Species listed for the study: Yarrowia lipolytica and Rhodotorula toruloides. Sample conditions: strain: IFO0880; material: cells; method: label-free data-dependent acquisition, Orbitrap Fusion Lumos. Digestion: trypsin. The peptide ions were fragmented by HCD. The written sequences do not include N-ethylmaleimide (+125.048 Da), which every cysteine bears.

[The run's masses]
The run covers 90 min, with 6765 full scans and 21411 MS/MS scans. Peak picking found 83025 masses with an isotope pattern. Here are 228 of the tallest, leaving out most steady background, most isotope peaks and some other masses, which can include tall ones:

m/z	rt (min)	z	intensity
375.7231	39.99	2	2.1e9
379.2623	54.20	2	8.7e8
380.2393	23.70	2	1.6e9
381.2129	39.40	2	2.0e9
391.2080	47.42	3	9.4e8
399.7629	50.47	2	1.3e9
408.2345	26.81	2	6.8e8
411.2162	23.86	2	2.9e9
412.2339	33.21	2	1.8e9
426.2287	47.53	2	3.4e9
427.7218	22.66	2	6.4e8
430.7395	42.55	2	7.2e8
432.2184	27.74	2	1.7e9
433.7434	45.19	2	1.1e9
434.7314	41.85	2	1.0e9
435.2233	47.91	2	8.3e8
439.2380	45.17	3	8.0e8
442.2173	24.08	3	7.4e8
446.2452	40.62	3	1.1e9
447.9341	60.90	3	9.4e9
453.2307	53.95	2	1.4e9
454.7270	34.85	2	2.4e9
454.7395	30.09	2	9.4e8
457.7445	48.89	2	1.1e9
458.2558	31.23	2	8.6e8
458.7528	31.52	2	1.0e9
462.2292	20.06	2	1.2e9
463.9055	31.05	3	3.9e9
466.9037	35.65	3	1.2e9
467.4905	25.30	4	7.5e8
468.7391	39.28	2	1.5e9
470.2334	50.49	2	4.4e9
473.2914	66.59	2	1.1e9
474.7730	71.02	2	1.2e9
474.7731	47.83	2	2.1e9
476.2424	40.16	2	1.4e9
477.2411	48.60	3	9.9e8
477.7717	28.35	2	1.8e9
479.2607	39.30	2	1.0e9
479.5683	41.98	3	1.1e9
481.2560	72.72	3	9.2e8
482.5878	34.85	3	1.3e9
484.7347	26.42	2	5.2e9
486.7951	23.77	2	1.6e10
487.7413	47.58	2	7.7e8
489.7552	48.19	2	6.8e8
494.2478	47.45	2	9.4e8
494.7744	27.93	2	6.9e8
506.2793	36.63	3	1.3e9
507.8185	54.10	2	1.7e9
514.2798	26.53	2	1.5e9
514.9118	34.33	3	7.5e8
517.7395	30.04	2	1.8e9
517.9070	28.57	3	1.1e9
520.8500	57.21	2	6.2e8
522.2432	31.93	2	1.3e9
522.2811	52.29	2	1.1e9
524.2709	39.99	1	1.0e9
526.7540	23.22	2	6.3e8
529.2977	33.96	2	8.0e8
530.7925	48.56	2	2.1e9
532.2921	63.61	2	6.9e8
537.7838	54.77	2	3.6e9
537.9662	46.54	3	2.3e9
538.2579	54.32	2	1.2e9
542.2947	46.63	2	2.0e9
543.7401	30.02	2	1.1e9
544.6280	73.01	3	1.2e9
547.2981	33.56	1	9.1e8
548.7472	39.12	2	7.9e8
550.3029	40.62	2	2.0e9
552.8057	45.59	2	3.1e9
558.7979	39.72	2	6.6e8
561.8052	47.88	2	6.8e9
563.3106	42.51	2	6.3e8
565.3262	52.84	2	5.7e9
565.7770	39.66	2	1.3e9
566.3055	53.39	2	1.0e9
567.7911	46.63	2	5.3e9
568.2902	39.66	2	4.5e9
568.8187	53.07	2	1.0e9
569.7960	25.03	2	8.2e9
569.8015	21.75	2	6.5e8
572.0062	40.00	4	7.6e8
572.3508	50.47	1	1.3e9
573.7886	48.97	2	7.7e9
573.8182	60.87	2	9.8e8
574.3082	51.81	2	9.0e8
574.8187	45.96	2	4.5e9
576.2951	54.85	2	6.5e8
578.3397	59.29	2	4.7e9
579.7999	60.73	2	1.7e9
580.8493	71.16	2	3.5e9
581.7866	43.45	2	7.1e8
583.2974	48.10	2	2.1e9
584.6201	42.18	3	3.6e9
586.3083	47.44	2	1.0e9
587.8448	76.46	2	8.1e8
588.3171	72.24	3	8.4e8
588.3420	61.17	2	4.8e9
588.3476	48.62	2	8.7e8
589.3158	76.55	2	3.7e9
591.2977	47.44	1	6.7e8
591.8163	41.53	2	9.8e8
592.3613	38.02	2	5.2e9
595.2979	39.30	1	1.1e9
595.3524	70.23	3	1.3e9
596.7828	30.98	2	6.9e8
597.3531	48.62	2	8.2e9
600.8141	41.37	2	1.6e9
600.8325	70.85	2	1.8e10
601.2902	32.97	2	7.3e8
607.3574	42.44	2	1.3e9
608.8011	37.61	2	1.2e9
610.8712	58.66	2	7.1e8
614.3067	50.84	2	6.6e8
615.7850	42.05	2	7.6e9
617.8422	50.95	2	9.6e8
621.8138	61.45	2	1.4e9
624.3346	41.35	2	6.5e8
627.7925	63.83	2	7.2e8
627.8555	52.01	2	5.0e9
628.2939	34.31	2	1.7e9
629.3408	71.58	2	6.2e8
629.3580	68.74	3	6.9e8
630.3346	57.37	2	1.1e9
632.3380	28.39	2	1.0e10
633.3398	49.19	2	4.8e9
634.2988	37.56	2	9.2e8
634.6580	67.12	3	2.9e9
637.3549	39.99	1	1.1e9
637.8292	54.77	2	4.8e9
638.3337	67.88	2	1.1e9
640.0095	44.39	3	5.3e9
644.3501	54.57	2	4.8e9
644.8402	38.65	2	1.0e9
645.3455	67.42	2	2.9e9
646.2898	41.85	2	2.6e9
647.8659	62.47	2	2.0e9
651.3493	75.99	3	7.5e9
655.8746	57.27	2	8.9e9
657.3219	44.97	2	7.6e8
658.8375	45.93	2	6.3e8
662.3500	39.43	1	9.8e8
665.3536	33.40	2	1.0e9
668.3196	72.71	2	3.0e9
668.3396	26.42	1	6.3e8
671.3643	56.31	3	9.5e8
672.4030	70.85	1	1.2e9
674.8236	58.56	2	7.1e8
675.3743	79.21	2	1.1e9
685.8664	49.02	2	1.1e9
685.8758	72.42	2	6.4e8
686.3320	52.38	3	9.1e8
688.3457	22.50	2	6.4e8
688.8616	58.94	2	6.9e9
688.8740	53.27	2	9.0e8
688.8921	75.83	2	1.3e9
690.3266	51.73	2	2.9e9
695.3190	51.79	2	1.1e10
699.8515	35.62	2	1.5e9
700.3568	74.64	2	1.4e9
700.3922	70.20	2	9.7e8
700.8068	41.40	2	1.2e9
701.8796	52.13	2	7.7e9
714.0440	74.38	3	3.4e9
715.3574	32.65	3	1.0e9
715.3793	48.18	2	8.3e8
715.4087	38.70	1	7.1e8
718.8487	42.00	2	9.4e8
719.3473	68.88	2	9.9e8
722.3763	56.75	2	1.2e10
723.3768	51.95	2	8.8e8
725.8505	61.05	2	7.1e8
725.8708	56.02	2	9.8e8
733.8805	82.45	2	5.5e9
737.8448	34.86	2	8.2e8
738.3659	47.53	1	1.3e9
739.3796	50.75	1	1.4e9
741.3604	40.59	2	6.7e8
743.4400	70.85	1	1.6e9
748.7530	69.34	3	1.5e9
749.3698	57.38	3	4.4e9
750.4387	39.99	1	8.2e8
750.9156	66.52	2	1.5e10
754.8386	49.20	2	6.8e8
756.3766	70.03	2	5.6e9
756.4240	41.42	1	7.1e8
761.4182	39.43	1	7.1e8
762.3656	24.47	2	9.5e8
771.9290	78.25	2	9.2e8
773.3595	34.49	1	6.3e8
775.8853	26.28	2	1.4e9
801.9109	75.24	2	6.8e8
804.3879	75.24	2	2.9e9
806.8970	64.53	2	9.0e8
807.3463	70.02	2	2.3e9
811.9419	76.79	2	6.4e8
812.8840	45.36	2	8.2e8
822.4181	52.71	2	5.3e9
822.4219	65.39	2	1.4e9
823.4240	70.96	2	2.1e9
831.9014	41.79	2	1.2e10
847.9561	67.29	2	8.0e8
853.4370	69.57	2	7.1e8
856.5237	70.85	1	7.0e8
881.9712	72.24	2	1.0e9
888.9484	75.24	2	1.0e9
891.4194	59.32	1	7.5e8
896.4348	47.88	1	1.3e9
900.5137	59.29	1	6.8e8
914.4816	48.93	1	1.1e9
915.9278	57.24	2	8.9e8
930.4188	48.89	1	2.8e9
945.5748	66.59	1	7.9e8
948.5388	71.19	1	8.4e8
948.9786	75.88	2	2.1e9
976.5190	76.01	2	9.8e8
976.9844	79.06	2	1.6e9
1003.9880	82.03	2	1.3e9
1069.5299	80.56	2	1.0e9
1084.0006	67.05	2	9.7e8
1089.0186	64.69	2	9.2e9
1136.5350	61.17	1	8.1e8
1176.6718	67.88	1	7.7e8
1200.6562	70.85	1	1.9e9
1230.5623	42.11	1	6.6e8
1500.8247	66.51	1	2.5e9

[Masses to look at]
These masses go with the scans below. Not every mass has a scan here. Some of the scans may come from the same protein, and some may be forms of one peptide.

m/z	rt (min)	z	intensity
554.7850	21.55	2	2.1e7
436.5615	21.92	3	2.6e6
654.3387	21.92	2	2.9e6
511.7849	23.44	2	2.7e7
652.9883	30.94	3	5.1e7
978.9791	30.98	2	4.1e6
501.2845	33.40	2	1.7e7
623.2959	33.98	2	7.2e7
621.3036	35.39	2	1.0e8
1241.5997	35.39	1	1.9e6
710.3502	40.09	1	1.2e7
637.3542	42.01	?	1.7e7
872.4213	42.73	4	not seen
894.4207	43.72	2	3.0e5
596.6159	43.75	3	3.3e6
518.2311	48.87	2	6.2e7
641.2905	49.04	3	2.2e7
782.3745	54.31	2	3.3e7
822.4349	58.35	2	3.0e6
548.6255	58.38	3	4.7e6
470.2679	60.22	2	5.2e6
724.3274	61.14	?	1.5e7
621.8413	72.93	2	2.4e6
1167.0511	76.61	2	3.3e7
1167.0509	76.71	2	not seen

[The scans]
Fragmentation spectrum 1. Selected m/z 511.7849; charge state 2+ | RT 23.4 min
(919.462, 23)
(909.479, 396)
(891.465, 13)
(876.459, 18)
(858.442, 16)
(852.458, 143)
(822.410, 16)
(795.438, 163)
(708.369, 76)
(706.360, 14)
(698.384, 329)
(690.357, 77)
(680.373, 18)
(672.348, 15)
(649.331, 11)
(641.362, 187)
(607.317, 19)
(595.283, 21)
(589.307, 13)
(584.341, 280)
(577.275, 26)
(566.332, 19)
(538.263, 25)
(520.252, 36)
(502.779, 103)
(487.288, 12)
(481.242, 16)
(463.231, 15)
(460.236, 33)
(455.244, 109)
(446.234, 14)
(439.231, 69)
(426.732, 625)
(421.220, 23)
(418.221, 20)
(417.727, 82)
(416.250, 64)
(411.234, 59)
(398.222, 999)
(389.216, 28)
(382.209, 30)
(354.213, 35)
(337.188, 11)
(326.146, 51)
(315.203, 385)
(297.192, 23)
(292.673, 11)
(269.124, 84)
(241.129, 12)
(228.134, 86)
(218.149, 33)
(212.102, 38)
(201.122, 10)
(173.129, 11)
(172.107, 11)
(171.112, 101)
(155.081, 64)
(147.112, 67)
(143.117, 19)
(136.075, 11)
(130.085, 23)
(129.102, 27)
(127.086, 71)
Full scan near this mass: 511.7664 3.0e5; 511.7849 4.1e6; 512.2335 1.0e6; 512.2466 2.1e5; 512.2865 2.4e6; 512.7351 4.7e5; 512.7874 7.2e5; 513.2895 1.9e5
ID: LGGPGGPATPAK (very strong, 99%)
Assignments: 398.22 (y9(2+)); 426.73 (y10(2+)); 909.48 (y11); 315.20 (y3); 698.38 (y8); 584.34 (y6); 641.36 (y7); 795.44 (y9); 852.46 (y10); 455.24 (y11(2+)); 502.78 (parent-18(2+)); 171.11 (b2); 228.13 (b3); 269.12 (int GGPG); 417.73 (y10-18(2+)); 690.36 (b9-18); 708.37 (b9); 127.09 (int GP-28); 439.23 (b6); 147.11 (y1); 416.25 (y4); 155.08 (int GP); 411.23 (a6); 212.10 (int GGP); 354.21 (a5); 218.15 (y2); 382.21 (b5); 389.22 (y9-18(2+)); 129.10 (y1-18); 297.19 (y3-18); 421.22 (b6-18); 130.09 (y1-17); 418.22 (y10-17(2+)); 566.33 (y6-18); 607.32 (b8); 143.12 (a2); 876.46 (b11); 680.37 (y8-18); 858.44 (b11-18); 481.24 (int PGGPAT); 446.23 (y11-18(2+)); 891.47 (y11-18); 589.31 (b8-18); 487.29 (y5); 292.67 (y6(2+)); 201.12 (y2-17)

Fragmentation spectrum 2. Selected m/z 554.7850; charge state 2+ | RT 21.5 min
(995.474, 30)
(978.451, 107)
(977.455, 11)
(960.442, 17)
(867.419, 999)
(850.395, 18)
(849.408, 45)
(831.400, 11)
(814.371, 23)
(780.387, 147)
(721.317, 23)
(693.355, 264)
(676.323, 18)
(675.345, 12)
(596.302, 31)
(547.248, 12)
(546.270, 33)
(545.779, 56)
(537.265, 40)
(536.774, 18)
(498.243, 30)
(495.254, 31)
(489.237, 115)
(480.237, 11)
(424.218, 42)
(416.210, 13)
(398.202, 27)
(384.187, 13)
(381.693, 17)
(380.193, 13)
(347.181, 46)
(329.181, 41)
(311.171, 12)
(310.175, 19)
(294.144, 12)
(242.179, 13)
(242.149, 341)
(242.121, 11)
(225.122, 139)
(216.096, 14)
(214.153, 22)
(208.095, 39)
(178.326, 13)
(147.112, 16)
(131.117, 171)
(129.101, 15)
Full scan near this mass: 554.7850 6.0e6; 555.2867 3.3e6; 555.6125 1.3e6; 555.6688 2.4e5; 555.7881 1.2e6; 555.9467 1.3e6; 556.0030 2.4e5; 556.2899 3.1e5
ID: LQSSPTANYK (very strong, 99%)
Assignments: 867.42 (y8); 242.15 (b2); 693.36 (y6); 780.39 (y7); 225.12 (b2-17); 489.24 (y9-18(2+)); 978.45 (y9-17); 545.78 (parent-18(2+)); 347.18 (y6(2+)); 849.41 (y8-18); 424.22 (y3); 329.18 (b3); 546.27 (parent-17(2+)); 495.25 (y4); 596.30 (y5); 995.47 (y9); 498.24 (y9(2+)); 398.20 (b4-18); 214.15 (a2); 310.18 (y2); 676.32 (y6-17); 850.40 (y8-17); 381.69 (y7-18(2+)); 147.11 (y1); 129.10 (y1-18); 216.10 (int QS); 416.21 (b4); 384.19 (int PTAN); 547.25 (int PTANY); 311.17 (b3-18); 675.35 (y6-18); 977.46 (y9-18)

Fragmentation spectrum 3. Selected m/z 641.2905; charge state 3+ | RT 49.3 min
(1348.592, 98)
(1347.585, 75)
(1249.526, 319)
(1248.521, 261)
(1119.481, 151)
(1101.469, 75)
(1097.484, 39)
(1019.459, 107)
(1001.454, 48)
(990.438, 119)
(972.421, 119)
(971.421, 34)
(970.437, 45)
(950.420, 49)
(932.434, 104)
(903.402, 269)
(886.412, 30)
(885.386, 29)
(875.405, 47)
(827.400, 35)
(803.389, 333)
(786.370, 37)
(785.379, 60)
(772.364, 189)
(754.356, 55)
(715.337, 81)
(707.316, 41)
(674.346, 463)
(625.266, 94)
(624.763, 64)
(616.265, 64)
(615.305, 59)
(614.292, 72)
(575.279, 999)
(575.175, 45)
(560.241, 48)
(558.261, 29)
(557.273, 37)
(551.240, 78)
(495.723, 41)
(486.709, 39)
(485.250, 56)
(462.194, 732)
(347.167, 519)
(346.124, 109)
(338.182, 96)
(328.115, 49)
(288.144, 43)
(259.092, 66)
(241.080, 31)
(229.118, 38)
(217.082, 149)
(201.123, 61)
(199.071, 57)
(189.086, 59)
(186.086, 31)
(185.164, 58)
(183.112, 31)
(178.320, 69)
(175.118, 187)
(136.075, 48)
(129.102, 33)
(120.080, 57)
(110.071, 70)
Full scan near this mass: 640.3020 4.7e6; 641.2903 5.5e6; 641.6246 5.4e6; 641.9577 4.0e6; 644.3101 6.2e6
ID: VTHFETGMSEEVIDGDR (very strong, 99%)
Assignments: 575.28 (y5); 462.19 (y4); 347.17 (y3); 674.35 (y6); 803.39 (y7); 1249.53 (b11+i); 903.40 (b8); 1248.52 (b11); 772.36 (b7); 175.12 (y1); 1119.48 (b10); 217.08 (int SE); 972.42 (b9-18); 990.44 (b9); 346.12 (int SEE); 1019.46 (y9); 932.43 (y8); 1348.59 (b12+i); 338.18 (b3); 625.27 (b11(2+)+i); 715.34 (b6); 551.24 (b10-18(2+)); 1347.59 (b12); 1101.47 (b10-18); 614.29 (b5); 110.07 (immonium H); 259.09 (int EE); 624.76 (b11(2+)); 201.12 (b2); 785.38 (y7-18); 189.09 (int SE-28); 120.08 (immonium F); 199.07 (int SE-18); 485.25 (b4); 754.36 (b7-18); 328.12 (int SEE-18); 560.24 (b10(2+)); 1001.45 (y9-18); 875.41 (a8); 288.14 (y5(2+)); 495.72 (b9(2+)); 229.12 (int EV); 557.27 (y5-18); 183.11 (b2-18); 241.08 (int EE-18); 885.39 (b8-18)

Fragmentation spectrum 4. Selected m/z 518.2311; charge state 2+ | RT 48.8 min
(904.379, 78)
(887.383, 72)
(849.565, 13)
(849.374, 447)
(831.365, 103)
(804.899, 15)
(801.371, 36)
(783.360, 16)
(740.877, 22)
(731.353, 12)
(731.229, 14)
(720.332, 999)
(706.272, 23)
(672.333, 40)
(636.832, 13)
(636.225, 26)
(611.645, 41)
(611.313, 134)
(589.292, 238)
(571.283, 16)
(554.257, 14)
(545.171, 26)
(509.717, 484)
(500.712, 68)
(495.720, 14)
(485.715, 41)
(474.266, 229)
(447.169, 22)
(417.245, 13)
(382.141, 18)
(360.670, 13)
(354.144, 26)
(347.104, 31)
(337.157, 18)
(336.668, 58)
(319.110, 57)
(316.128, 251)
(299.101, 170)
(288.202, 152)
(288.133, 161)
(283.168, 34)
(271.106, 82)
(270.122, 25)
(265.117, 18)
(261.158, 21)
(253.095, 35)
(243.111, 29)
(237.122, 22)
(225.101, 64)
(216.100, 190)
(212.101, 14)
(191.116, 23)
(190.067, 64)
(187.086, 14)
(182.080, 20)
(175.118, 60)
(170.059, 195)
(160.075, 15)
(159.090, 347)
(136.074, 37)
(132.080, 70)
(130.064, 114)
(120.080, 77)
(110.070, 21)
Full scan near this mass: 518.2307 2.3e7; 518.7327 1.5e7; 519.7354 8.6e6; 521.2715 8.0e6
ID: WEMDGELR (very strong, 99%)
Assignments: 720.33 (y6); 509.72 (parent-17(2+)); 849.37 (y7); 159.09 (immonium W); 316.13 (b2); 589.29 (y5); 474.27 (y4); 288.13 (a2); 288.20 (y2); 831.37 (y7-18); 175.12 (y1); 447.17 (b3); 571.28 (y5-18); 360.67 (y6(2+)); 417.25 (y3)

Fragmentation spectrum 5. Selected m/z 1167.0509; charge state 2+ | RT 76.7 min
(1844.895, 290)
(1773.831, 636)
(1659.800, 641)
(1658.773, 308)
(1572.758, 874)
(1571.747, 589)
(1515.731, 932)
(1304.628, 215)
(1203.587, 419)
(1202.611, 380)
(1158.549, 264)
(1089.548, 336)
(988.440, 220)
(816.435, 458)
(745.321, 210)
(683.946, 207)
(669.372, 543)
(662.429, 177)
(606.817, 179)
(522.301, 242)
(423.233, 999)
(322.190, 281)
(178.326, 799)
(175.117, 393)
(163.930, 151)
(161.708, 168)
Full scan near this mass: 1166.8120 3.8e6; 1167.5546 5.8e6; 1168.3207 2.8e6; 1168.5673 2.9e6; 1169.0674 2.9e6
ID: GTLSMANSGPNTNGSQFFVTFR (strong, 90%)
Assignments: 423.23 (y3); 1572.76 (y14+i); 1571.75 (y14); 669.37 (y5); 816.44 (y6); 175.12 (y1); 1658.77 (y15); 322.19 (y2); 1158.55 (parent-17(2+)); 522.30 (y4); 745.32 (b8-17)

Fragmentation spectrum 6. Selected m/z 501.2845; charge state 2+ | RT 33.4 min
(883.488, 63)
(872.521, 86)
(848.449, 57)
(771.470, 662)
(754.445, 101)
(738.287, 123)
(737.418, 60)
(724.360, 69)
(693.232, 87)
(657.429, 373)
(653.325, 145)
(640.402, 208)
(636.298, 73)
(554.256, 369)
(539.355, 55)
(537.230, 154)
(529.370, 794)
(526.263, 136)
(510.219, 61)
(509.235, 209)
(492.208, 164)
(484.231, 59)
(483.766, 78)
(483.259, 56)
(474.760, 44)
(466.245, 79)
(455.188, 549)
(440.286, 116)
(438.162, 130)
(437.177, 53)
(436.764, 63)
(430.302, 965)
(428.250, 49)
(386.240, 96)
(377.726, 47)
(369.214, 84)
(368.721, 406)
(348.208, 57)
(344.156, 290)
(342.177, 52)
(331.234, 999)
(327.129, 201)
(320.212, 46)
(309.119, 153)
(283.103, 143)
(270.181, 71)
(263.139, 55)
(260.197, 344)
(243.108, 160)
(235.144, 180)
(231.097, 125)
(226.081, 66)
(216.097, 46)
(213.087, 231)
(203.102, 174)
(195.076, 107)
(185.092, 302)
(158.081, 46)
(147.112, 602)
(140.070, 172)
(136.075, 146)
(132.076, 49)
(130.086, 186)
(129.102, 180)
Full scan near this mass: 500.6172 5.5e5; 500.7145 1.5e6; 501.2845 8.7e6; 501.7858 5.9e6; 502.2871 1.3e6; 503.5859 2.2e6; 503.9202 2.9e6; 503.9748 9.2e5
ID: ETNQVVALK (very strong, 99%)
Assignments: 331.23 (y3); 430.30 (y4); 529.37 (y5); 771.47 (y7); 147.11 (y1); 455.19 (b4-18); 657.43 (y6); 554.26 (b5-18); 260.20 (y2); 344.16 (int TNQ); 213.09 (b2-18); 640.40 (y6-17); 327.13 (b3-18); 130.09 (y1-17); 129.10 (y1-18); 203.10 (a2); 243.11 (int NQ); 653.33 (b6-18); 231.10 (b2); 754.45 (y7-17); 386.24 (y7(2+)); 872.52 (y8); 270.18 (int VVA); 724.36 (b7-18); 436.76 (y8(2+)); 342.18 (int NQV); 428.25 (y8-17(2+)); 377.73 (y7-17(2+)); 216.10 (int TN)

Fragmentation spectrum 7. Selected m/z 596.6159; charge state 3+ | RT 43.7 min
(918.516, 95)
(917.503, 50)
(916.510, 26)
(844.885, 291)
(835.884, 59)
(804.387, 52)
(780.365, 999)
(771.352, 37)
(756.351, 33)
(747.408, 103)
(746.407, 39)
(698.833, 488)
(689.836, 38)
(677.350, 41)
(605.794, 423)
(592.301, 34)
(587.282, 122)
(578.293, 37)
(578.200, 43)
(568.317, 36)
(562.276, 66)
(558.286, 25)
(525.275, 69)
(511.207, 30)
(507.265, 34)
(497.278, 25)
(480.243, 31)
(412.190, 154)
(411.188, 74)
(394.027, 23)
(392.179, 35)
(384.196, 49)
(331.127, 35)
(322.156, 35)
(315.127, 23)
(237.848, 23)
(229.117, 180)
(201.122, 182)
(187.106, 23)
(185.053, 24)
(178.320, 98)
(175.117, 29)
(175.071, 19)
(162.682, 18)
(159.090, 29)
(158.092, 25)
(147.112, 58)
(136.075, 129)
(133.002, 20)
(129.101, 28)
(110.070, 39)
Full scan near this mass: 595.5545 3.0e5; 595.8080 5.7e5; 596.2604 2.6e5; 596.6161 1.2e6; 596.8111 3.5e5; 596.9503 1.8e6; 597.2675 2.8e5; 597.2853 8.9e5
ID: VEYWSYRPDGTSTAR (strong, 85%)
Assignments: 780.37 (y13(2+)); 698.83 (y12(2+)); 605.79 (y11(2+)); 844.89 (y14(2+)); 201.12 (a2); 229.12 (b2); 136.08 (immonium Y); 562.28 (y10(2+)); 835.88 (y14-18(2+)); 804.39 (y8); 689.84 (y12-18(2+)); 771.35 (y13-18(2+)); 392.18 (b3); 592.30 (y6); 175.12 (y1); 159.09 (immonium W); 158.09 (y1-17)

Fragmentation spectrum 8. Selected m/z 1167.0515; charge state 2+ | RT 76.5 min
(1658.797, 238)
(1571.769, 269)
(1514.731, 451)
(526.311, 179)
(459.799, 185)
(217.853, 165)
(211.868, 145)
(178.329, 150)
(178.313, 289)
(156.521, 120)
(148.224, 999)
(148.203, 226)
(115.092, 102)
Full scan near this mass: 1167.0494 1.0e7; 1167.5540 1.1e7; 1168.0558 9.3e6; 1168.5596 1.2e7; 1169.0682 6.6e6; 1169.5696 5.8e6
ID: GTLSMANSGPNTNGSQFFVTFR (weak, 60%)
Assignments: 1514.73 (y13); 1571.77 (y14); 1658.80 (y15)

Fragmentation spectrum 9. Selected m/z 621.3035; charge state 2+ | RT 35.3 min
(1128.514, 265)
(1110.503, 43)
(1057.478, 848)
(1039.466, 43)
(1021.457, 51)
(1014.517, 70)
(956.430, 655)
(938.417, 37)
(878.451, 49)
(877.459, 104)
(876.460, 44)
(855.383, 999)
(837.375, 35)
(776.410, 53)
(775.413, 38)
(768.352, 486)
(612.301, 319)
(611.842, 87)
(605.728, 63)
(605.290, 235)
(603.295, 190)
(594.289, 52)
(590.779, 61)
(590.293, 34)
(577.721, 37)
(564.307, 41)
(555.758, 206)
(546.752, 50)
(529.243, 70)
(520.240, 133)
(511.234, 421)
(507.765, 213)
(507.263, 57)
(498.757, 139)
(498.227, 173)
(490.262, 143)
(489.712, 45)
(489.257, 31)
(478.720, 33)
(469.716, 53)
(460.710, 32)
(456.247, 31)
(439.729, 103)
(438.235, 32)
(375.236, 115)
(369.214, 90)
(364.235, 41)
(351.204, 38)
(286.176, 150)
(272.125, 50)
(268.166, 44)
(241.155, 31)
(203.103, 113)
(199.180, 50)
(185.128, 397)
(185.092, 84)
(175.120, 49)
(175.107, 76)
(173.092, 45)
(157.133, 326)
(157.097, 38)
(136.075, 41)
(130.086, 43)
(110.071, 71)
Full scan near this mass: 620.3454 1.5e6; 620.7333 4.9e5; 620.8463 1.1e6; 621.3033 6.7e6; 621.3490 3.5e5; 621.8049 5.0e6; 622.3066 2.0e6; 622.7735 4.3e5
ID: LATTSYDDSIR (very strong, 99%)
Assignments: 855.38 (y7); 1057.48 (y9); 956.43 (y8); 768.35 (y6); 185.13 (b2); 157.13 (a2); 612.30 (parent-18(2+)); 1128.51 (y10); 605.29 (y5); 555.76 (y10-18(2+)); 286.18 (b3); 490.26 (y4); 520.24 (y9-18(2+)); 375.24 (y3); 203.10 (int TT); 369.21 (b4-18); 185.09 (int TT-18); 175.11 (int TT-28); 529.24 (y9(2+)); 469.72 (y8-18(2+)); 175.12 (y1); 173.09 (int AT); 268.17 (b3-18); 1110.50 (y10-18); 1039.47 (y9-18); 136.08 (immonium Y); 938.42 (y8-18); 837.38 (y7-18); 478.72 (y8(2+)); 456.25 (b5-18)

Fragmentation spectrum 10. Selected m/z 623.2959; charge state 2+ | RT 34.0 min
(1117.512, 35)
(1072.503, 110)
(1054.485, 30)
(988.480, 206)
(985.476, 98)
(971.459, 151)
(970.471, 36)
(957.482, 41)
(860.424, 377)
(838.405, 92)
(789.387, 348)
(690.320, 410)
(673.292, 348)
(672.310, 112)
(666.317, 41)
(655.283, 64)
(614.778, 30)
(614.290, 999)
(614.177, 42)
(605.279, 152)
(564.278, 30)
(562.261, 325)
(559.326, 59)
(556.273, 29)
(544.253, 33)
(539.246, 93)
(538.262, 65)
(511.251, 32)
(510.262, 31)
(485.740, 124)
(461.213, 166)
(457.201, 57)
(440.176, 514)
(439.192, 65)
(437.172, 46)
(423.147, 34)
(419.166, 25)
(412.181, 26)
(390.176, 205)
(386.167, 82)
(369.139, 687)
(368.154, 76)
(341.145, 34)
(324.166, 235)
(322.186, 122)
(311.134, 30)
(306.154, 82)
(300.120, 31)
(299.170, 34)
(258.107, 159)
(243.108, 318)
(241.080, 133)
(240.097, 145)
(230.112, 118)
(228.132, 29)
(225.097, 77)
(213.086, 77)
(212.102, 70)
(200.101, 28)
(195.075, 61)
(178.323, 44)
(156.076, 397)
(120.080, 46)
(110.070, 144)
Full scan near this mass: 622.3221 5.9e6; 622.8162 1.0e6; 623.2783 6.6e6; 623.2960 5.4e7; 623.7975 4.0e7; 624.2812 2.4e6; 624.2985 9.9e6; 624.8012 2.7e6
ID: QEQAVQTAFSH (very strong, 99%)
Assignments: 614.29 (parent-18(2+)); 369.14 (b3-17); 440.18 (b4-17); 690.32 (y6); 156.08 (y1); 860.42 (y8); 673.29 (y6-17); 789.39 (y7); 562.26 (y5); 243.11 (y2); 988.48 (y9); 390.18 (y3); 461.21 (y4); 258.11 (b2); 971.46 (y9-17); 240.10 (b2-18); 110.07 (immonium H); 241.08 (b2-17); 485.74 (y9-18(2+)); 230.11 (a2); 672.31 (y6-18); 1072.50 (b10-18); 985.48 (b9-18); 539.25 (b5-17); 838.41 (b8-18); 386.17 (b3); 225.10 (y2-18); 368.15 (b3-18); 439.19 (b4-18); 538.26 (b5-18); 457.20 (b4); 120.08 (immonium F); 666.32 (b6-18); 970.47 (y9-18); 299.17 (int QAV); 544.25 (y5-18); 614.78 (parent-17(2+)); 556.27 (b5); 228.13 (int VQ); 200.10 (int QA)

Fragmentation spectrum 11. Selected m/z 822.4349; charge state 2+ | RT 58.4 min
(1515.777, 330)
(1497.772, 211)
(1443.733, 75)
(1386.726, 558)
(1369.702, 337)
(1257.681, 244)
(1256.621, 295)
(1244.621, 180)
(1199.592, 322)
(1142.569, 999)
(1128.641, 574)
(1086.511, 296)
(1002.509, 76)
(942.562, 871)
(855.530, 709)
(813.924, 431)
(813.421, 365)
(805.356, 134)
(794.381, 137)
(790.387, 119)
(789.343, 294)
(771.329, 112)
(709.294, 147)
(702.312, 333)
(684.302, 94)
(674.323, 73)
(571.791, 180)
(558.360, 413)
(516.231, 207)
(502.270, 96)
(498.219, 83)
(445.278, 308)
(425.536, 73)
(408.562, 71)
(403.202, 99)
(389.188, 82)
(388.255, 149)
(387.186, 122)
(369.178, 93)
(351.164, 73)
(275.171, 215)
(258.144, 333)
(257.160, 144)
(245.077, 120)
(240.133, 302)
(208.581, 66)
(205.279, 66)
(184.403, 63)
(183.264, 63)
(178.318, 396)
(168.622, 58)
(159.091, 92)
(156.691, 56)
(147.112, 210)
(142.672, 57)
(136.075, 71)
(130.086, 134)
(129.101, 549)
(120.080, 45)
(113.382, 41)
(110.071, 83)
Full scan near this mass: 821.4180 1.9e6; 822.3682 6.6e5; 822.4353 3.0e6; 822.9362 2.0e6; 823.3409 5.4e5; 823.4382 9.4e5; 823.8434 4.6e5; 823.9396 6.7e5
ID: KEEEWSPTVLGLQK (very strong, 99%)
Assignments: 942.56 (y9); 855.53 (y8); 1128.64 (y10); 1386.73 (y12); 129.10 (y1-18); 813.92 (parent-17(2+)); 558.36 (y5); 813.42 (parent-18(2+)); 1369.70 (b12); 258.14 (b2); 702.31 (b5); 1515.78 (y13); 1199.59 (b10); 445.28 (y4); 240.13 (b2-18); 1086.51 (b9); 1256.62 (b11); 789.34 (b6); 1257.68 (y11); 275.17 (y2); 1497.77 (b13); 147.11 (y1); 516.23 (b4); 388.26 (y3); 257.16 (y2-18); 130.09 (y1-17); 387.19 (b3); 771.33 (b6-18); 684.30 (b5-18); 369.18 (b3-18); 159.09 (immonium W); 498.22 (b4-18)

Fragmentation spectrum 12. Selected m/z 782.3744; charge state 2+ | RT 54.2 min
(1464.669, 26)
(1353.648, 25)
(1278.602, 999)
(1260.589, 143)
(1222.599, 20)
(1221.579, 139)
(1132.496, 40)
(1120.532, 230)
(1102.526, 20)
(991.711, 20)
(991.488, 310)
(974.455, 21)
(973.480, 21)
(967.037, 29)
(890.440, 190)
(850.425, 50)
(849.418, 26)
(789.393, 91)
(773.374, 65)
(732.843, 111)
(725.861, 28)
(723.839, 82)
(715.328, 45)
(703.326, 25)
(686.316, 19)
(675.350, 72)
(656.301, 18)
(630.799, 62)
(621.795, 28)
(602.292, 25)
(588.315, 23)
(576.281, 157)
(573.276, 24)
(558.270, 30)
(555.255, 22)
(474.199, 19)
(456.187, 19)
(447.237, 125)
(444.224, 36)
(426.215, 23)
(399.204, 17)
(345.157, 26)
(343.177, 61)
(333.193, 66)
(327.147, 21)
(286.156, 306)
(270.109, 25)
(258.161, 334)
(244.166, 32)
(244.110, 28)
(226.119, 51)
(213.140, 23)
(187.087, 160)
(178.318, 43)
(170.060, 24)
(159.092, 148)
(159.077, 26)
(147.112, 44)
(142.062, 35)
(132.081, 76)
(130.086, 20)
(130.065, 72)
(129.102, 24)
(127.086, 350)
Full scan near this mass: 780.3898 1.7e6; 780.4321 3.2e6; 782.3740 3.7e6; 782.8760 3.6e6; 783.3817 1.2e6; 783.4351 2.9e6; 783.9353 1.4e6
ID: VWGTETTNVENWK (very strong, 99%)
Assignments: 1278.60 (y11); 258.16 (a2); 991.49 (y8); 286.16 (b2); 1120.53 (y9); 890.44 (y7); 576.28 (y4); 159.09 (immonium W); 1260.59 (y11-18); 1221.58 (y10); 447.24 (y3); 732.84 (y12(2+)); 789.39 (y6); 723.84 (y12-18(2+)); 675.35 (y5); 333.19 (y2); 773.37 (parent-18(2+)); 630.80 (y11-18(2+)); 343.18 (b3); 147.11 (y1); 444.22 (b4); 558.27 (y4-18); 244.11 (int WG); 345.16 (int WGT); 159.08 (int GT); 1464.67 (y12); 602.29 (y10-18(2+)); 573.28 (b5); 129.10 (y1-18); 426.22 (b4-18); 555.26 (b5-18); 974.46 (y8-17); 327.15 (int WGT-18); 973.48 (y8-18); 130.09 (y1-17); 1102.53 (y9-18); 474.20 (int WGTE); 656.30 (b6-18)

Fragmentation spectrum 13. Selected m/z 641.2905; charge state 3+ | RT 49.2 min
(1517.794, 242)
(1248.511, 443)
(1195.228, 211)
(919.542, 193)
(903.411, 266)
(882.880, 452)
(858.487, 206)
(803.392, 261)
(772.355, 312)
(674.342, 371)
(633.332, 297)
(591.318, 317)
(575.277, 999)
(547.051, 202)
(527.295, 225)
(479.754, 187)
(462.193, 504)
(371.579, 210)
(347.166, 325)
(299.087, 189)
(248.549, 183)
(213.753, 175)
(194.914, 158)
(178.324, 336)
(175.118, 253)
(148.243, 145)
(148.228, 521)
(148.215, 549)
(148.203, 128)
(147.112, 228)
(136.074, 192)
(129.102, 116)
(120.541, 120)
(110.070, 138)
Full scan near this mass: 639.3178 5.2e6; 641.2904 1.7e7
Same precursor as scan 3 and at about the same time. Recurring here: scan 3's b8, b11, y1, y3, y4, y5, y6 and y7.
ID: VTHFETGMSEEVIDGDR (very strong, 99%)
Assignments: 575.28 (y5); 462.19 (y4); 1248.51 (b11); 674.34 (y6); 347.17 (y3); 772.36 (b7); 903.41 (b8); 803.39 (y7); 175.12 (y1); 110.07 (immonium H)

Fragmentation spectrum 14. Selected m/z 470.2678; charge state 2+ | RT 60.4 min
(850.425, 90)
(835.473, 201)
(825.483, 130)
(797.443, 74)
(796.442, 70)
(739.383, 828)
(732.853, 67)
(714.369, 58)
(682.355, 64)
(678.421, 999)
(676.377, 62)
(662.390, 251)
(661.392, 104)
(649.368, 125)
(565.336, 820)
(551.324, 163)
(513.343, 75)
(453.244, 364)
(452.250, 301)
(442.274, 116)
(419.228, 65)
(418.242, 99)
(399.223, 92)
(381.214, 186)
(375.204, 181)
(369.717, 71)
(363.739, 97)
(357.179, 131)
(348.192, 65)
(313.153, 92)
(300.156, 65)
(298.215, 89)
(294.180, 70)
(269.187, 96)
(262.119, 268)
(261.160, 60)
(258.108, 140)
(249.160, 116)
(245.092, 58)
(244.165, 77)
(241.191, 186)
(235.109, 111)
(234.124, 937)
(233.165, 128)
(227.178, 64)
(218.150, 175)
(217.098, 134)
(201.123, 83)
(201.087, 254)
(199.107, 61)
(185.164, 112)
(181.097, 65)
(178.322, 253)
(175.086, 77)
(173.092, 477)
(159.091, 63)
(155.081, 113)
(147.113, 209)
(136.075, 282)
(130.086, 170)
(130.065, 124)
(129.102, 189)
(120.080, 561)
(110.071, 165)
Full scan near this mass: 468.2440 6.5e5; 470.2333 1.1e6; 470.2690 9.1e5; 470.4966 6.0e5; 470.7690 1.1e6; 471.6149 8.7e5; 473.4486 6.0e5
ID: NFLLAYAK (very strong, 99%)
Assignments: 678.42 (y6); 234.12 (a2); 565.34 (y5); 120.08 (immonium F); 452.25 (y4); 136.08 (immonium Y); 262.12 (b2); 147.11 (y1); 129.10 (y1-18); 381.21 (y3); 375.20 (b3); 218.15 (y2); 130.09 (y1-17); 825.48 (y7); 233.17 (int FL-28); 235.11 (int AY); 661.39 (y6-17); 298.22 (int LLA); 201.12 (y2-17); 419.23 (int LAYA); 348.19 (int LAY); 227.18 (int LL); 261.16 (int FL); 245.09 (b2-17)

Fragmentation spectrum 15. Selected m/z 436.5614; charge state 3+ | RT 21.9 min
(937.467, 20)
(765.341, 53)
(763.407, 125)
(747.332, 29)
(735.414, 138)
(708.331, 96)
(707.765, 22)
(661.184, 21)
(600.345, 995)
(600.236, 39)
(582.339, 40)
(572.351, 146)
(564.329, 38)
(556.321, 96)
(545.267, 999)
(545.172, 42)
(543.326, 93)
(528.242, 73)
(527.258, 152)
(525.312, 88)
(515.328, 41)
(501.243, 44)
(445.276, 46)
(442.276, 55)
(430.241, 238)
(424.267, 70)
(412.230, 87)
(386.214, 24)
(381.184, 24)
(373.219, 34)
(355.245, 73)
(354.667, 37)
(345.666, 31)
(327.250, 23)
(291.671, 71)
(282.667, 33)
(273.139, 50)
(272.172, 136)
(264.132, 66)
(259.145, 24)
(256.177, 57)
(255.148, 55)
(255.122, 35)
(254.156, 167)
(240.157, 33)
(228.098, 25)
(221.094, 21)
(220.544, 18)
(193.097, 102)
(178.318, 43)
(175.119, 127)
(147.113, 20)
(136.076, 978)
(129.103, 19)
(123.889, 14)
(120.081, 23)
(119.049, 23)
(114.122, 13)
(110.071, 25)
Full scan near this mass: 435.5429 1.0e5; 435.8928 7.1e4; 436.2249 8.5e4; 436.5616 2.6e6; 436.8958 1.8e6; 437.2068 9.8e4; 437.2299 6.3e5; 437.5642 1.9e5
ID: RVVSTGYN[Deamidated]GTPR (very strong, 99%)
Assignments: 545.27 (y5); 600.35 (b6); 136.08 (immonium Y); 430.24 (y4); 527.26 (y5-18); 572.35 (a6); 735.41 (a7); 272.17 (y2); 175.12 (y1); 763.41 (b7); 193.10 (int GY-28); 708.33 (y6); 543.33 (b5); 525.31 (b5-18); 412.23 (y4-18); 528.24 (y5-17); 355.25 (b3); 291.67 (b6-18(2+)); 424.27 (b4-18); 264.13 (y5-18(2+)); 256.18 (b2); 442.28 (b4); 255.15 (y2-17); 273.14 (y5(2+)); 515.33 (a5); 582.34 (b6-18); 354.67 (y6(2+)); 373.22 (y3); 345.67 (y6-18(2+)); 327.25 (a3); 120.08 (b2-17(2+)); 221.09 (int GY)

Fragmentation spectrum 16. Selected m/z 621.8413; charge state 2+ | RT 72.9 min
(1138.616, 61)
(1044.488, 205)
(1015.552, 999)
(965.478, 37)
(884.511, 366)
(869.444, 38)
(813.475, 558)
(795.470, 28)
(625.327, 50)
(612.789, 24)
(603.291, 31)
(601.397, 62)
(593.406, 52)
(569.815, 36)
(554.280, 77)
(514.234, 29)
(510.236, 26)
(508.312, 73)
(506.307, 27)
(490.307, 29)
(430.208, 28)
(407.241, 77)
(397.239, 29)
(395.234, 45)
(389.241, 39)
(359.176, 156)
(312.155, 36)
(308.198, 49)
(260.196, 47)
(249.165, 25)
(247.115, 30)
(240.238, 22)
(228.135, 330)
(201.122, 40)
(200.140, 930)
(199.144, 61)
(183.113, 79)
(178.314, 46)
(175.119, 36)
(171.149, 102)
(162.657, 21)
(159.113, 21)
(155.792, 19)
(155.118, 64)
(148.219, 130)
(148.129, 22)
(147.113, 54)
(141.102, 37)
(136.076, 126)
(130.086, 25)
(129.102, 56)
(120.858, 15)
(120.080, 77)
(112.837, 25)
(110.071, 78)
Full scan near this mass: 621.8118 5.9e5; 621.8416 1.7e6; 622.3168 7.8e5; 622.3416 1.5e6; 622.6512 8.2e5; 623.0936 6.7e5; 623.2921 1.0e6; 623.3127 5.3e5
ID: NIMAPDVLELK (very strong, 99%)
Assignments: 1015.55 (y9); 200.14 (a2); 813.48 (y7); 884.51 (y8); 228.14 (b2); 359.18 (b3); 554.28 (int PDVLE); 407.24 (y7(2+)); 601.40 (y5); 129.10 (y1-18); 147.11 (y1); 260.20 (y2); 389.24 (y3); 965.48 (b9-18); 312.16 (int PDV); 430.21 (b4); 795.47 (y7-18); 510.24 (b5-17); 130.09 (y1-17)

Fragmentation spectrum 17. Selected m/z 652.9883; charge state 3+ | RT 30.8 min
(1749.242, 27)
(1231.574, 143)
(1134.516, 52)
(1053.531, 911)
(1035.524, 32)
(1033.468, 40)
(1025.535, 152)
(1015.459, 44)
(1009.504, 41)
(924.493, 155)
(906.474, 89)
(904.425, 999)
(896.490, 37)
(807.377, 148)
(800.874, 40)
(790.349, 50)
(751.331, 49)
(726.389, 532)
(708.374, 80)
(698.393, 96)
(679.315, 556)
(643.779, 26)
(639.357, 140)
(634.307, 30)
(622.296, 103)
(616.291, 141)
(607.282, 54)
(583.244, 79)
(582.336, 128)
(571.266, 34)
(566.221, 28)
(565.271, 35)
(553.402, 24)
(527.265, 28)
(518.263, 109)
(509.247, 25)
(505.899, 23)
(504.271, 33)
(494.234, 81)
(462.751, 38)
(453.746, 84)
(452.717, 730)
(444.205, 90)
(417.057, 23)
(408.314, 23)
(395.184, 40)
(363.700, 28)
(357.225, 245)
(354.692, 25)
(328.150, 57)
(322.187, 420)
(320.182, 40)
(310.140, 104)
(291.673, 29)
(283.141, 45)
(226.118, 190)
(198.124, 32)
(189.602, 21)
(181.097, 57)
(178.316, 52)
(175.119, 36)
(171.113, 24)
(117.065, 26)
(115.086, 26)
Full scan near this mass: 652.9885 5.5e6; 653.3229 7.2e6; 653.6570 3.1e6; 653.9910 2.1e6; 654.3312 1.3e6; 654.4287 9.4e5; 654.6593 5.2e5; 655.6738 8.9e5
ID: RTVPQGSPTEPQGGAGDFR (very strong, 99%)
Assignments: 904.43 (y9); 1053.53 (b10); 452.72 (y9(2+)); 679.32 (y7); 726.39 (b7); 322.19 (y2); 357.23 (b3); 226.12 (int PQ); 924.49 (b9); 1025.54 (a10); 807.38 (y8); 1231.57 (y12); 616.29 (y12(2+)); 639.36 (b6); 582.34 (b5); 518.26 (b10-18(2+)); 310.14 (int PTE-18); 622.30 (y6); 698.39 (a7); 444.21 (y9-17(2+)); 906.47 (b9-18); 453.75 (b9-18(2+)); 494.23 (y4); 708.37 (b7-18); 328.15 (int PTE); 607.28 (y12-18(2+)); 1134.52 (y11); 790.35 (y8-17); 283.14 (y5(2+)); 1015.46 (y10-18); 395.18 (y8-18(2+)); 800.87 (y16(2+)); 320.18 (b6(2+)); 1033.47 (y10); 462.75 (b9(2+)); 896.49 (a9); 175.12 (y1); 565.27 (y5); 1035.52 (b10-18); 198.12 (int PQ-28); 291.67 (b5(2+)); 363.70 (b7(2+)); 527.27 (b10(2+)); 354.69 (b7-18(2+))

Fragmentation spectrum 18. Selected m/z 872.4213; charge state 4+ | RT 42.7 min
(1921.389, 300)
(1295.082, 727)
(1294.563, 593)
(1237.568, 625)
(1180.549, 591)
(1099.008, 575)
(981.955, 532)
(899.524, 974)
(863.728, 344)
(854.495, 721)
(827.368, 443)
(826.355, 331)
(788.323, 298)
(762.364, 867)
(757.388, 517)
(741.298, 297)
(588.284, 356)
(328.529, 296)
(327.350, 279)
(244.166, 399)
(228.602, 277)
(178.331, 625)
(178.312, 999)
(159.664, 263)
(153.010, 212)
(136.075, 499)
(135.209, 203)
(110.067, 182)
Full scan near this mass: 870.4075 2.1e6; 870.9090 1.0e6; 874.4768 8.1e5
ID: RAPSASTSSSSSSSSRPGPSTYAYNNPTTGSVLPK (weak, 60%)
Assignments: 899.52 (y9); 762.36 (b16(2+)); 1237.57 (b25(2+)); 1294.56 (b26(2+)); 1180.55 (b24(2+)); 1099.01 (b23(2+)); 981.96 (b21(2+)); 136.08 (immonium Y); 244.17 (y2)

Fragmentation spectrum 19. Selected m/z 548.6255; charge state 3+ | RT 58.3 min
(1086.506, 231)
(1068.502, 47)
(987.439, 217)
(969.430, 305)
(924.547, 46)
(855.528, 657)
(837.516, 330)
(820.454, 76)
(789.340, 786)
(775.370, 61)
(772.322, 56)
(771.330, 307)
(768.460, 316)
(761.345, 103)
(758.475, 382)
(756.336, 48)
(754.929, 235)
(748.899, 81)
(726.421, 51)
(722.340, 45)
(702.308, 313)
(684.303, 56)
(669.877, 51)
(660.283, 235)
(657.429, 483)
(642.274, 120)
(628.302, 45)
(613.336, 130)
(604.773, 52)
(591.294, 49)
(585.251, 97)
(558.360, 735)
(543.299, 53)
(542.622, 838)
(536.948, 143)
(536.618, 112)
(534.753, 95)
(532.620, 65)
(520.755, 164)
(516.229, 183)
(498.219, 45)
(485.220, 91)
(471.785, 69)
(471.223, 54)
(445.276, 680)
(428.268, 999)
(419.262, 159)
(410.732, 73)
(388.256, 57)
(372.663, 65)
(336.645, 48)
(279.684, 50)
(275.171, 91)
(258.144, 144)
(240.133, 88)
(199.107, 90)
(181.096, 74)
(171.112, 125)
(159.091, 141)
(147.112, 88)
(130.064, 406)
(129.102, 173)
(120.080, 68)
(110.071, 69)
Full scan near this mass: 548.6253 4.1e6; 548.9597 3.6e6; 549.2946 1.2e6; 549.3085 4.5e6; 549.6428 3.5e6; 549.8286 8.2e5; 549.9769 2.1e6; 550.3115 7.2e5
The same neutral mass as scan 11, in a different charge state and at about the same time. The peaks in common include scan 11's b6, b9, y1, y2, y3, y4, y5 and y8.
ID: KEEEWSPTVLGLQK (very strong, 99%)
Assignments: 428.27 (y8(2+)); 542.62 (parent-18(3+)); 789.34 (b6); 558.36 (y5); 445.28 (y4); 855.53 (y8); 657.43 (y6); 758.48 (y7); 837.52 (y8-18); 702.31 (b5); 771.33 (b6-18); 969.43 (b8-18); 1086.51 (b9); 987.44 (b8); 516.23 (b4); 129.10 (y1-18); 419.26 (y8-18(2+)); 258.14 (b2); 159.09 (immonium W); 171.11 (int LG); 761.35 (a6); 534.75 (b9-18(2+)); 275.17 (y2); 485.22 (b8-18(2+)); 199.11 (int PT); 147.11 (y1); 240.13 (b2-18); 181.10 (int PT-18); 471.79 (y9(2+)); 388.26 (y3); 684.30 (b5-18); 279.68 (y5(2+)); 591.29 (b10-18(2+)); 1068.50 (b9-18); 924.55 (y9-18); 498.22 (b4-18)

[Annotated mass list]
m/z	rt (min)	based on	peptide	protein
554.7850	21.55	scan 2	LQSSPTANYK	DNA damage-binding protein CMR1 (A0A0K3CGR6)
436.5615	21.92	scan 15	RVVSTGYN[Deamidated]GTPR	Deoxycytidylate deaminase (A0A0K3C7M0)
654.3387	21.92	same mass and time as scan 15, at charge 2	RVVSTGYN[Deamidated]GTPR	Deoxycytidylate deaminase (A0A0K3C7M0)
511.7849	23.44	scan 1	LGGPGGPATPAK	Deoxycytidylate deaminase (A0A0K3C7M0)
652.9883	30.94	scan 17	RTVPQGSPTEPQGGAGDFR	Protein HIR (A0A0K3CGS3)
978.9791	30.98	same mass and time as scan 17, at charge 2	RTVPQGSPTEPQGGAGDFR	Protein HIR (A0A0K3CGS3)
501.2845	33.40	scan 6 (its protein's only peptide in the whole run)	ETNQVVALK	non-specific serine/threonine protein kinase (A0A0K3CEV0) (rests on one peptide)
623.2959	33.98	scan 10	QEQAVQTAFSH	RNA polymerase II degradation factor 1 (A0A0K3CVP8)
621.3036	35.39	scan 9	LATTSYDDSIR	DNA damage-binding protein CMR1 (A0A0K3CGR6)
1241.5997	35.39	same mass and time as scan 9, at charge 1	LATTSYDDSIR	DNA damage-binding protein CMR1 (A0A0K3CGR6)
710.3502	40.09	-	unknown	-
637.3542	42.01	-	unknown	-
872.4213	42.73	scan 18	RAPSASTSSSSSSSSRPGPSTYAYNNPTTGSVLPK (uncertain)	PIF1, if the peptide is right
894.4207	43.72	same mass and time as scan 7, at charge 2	VEYWSYRPDGTSTAR	-
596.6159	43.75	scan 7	VEYWSYRPDGTSTAR	-
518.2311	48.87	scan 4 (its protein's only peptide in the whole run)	WEMDGELR	Coenzyme Q-binding protein COQ10 START domain-containing protein (A0A0K3C428) (rests on one peptide)
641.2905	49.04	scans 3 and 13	VTHFETGMSEEVIDGDR	DNA damage-binding protein CMR1 (A0A0K3CGR6)
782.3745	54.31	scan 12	VWGTETTNVENWK	Protein HIR (A0A0K3CGS3)
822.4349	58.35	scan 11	KEEEWSPTVLGLQK	Protein HIR (A0A0K3CGS3)
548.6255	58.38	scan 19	KEEEWSPTVLGLQK	Protein HIR (A0A0K3CGS3)
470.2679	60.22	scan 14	NFLLAYAK	Protein HIR (A0A0K3CGS3)
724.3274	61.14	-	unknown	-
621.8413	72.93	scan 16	NIMAPDVLELK	PIF1
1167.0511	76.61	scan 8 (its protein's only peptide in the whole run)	GTLSMANSGPNTNGSQFFVTFR (uncertain)	BY PROTMAP: gi|472581502|gb|EMS19236.1| peptidyl-prolyl cis-trans isomerase-like 2 [Rhodosporidium toruloides NP11] gi|647397046|emb|CDR39813.1| RHTO0S04e10000g1_1 [Rhodosporidium toruloides] (A0A0K3CBM7), if the peptide is right (rests on one peptide)
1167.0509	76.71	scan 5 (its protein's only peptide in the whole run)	GTLSMANSGPNTNGSQFFVTFR	BY PROTMAP: gi|472581502|gb|EMS19236.1| peptidyl-prolyl cis-trans isomerase-like 2 [Rhodosporidium toruloides NP11] gi|647397046|emb|CDR39813.1| RHTO0S04e10000g1_1 [Rhodosporidium toruloides] (A0A0K3CBM7) (rests on one peptide)

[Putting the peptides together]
- Scans 1 and 15: 2 peptides of Deoxycytidylate deaminase (FGENESH: predicted gene_1.679, A0A0K3C7M0). These scans cover residues 604-615 and 740-751 of its 889 residues.
- Scans 2, 3, 9 and 13: 3 peptides of DNA damage-binding protein CMR1 (FGENESH: predicted gene_7.409, A0A0K3CGR6). These scans cover residues 164-173, 1322-1338 and 1457-1467 of its 1583 residues.
- Scans 11, 12, 14, 17 and 19: 4 peptides of Protein HIR (FGENESH: predicted gene_6.533, A0A0K3CGS3). These scans cover residues 113-125, 877-895, 921-928 and 957-970 of its 1004 residues.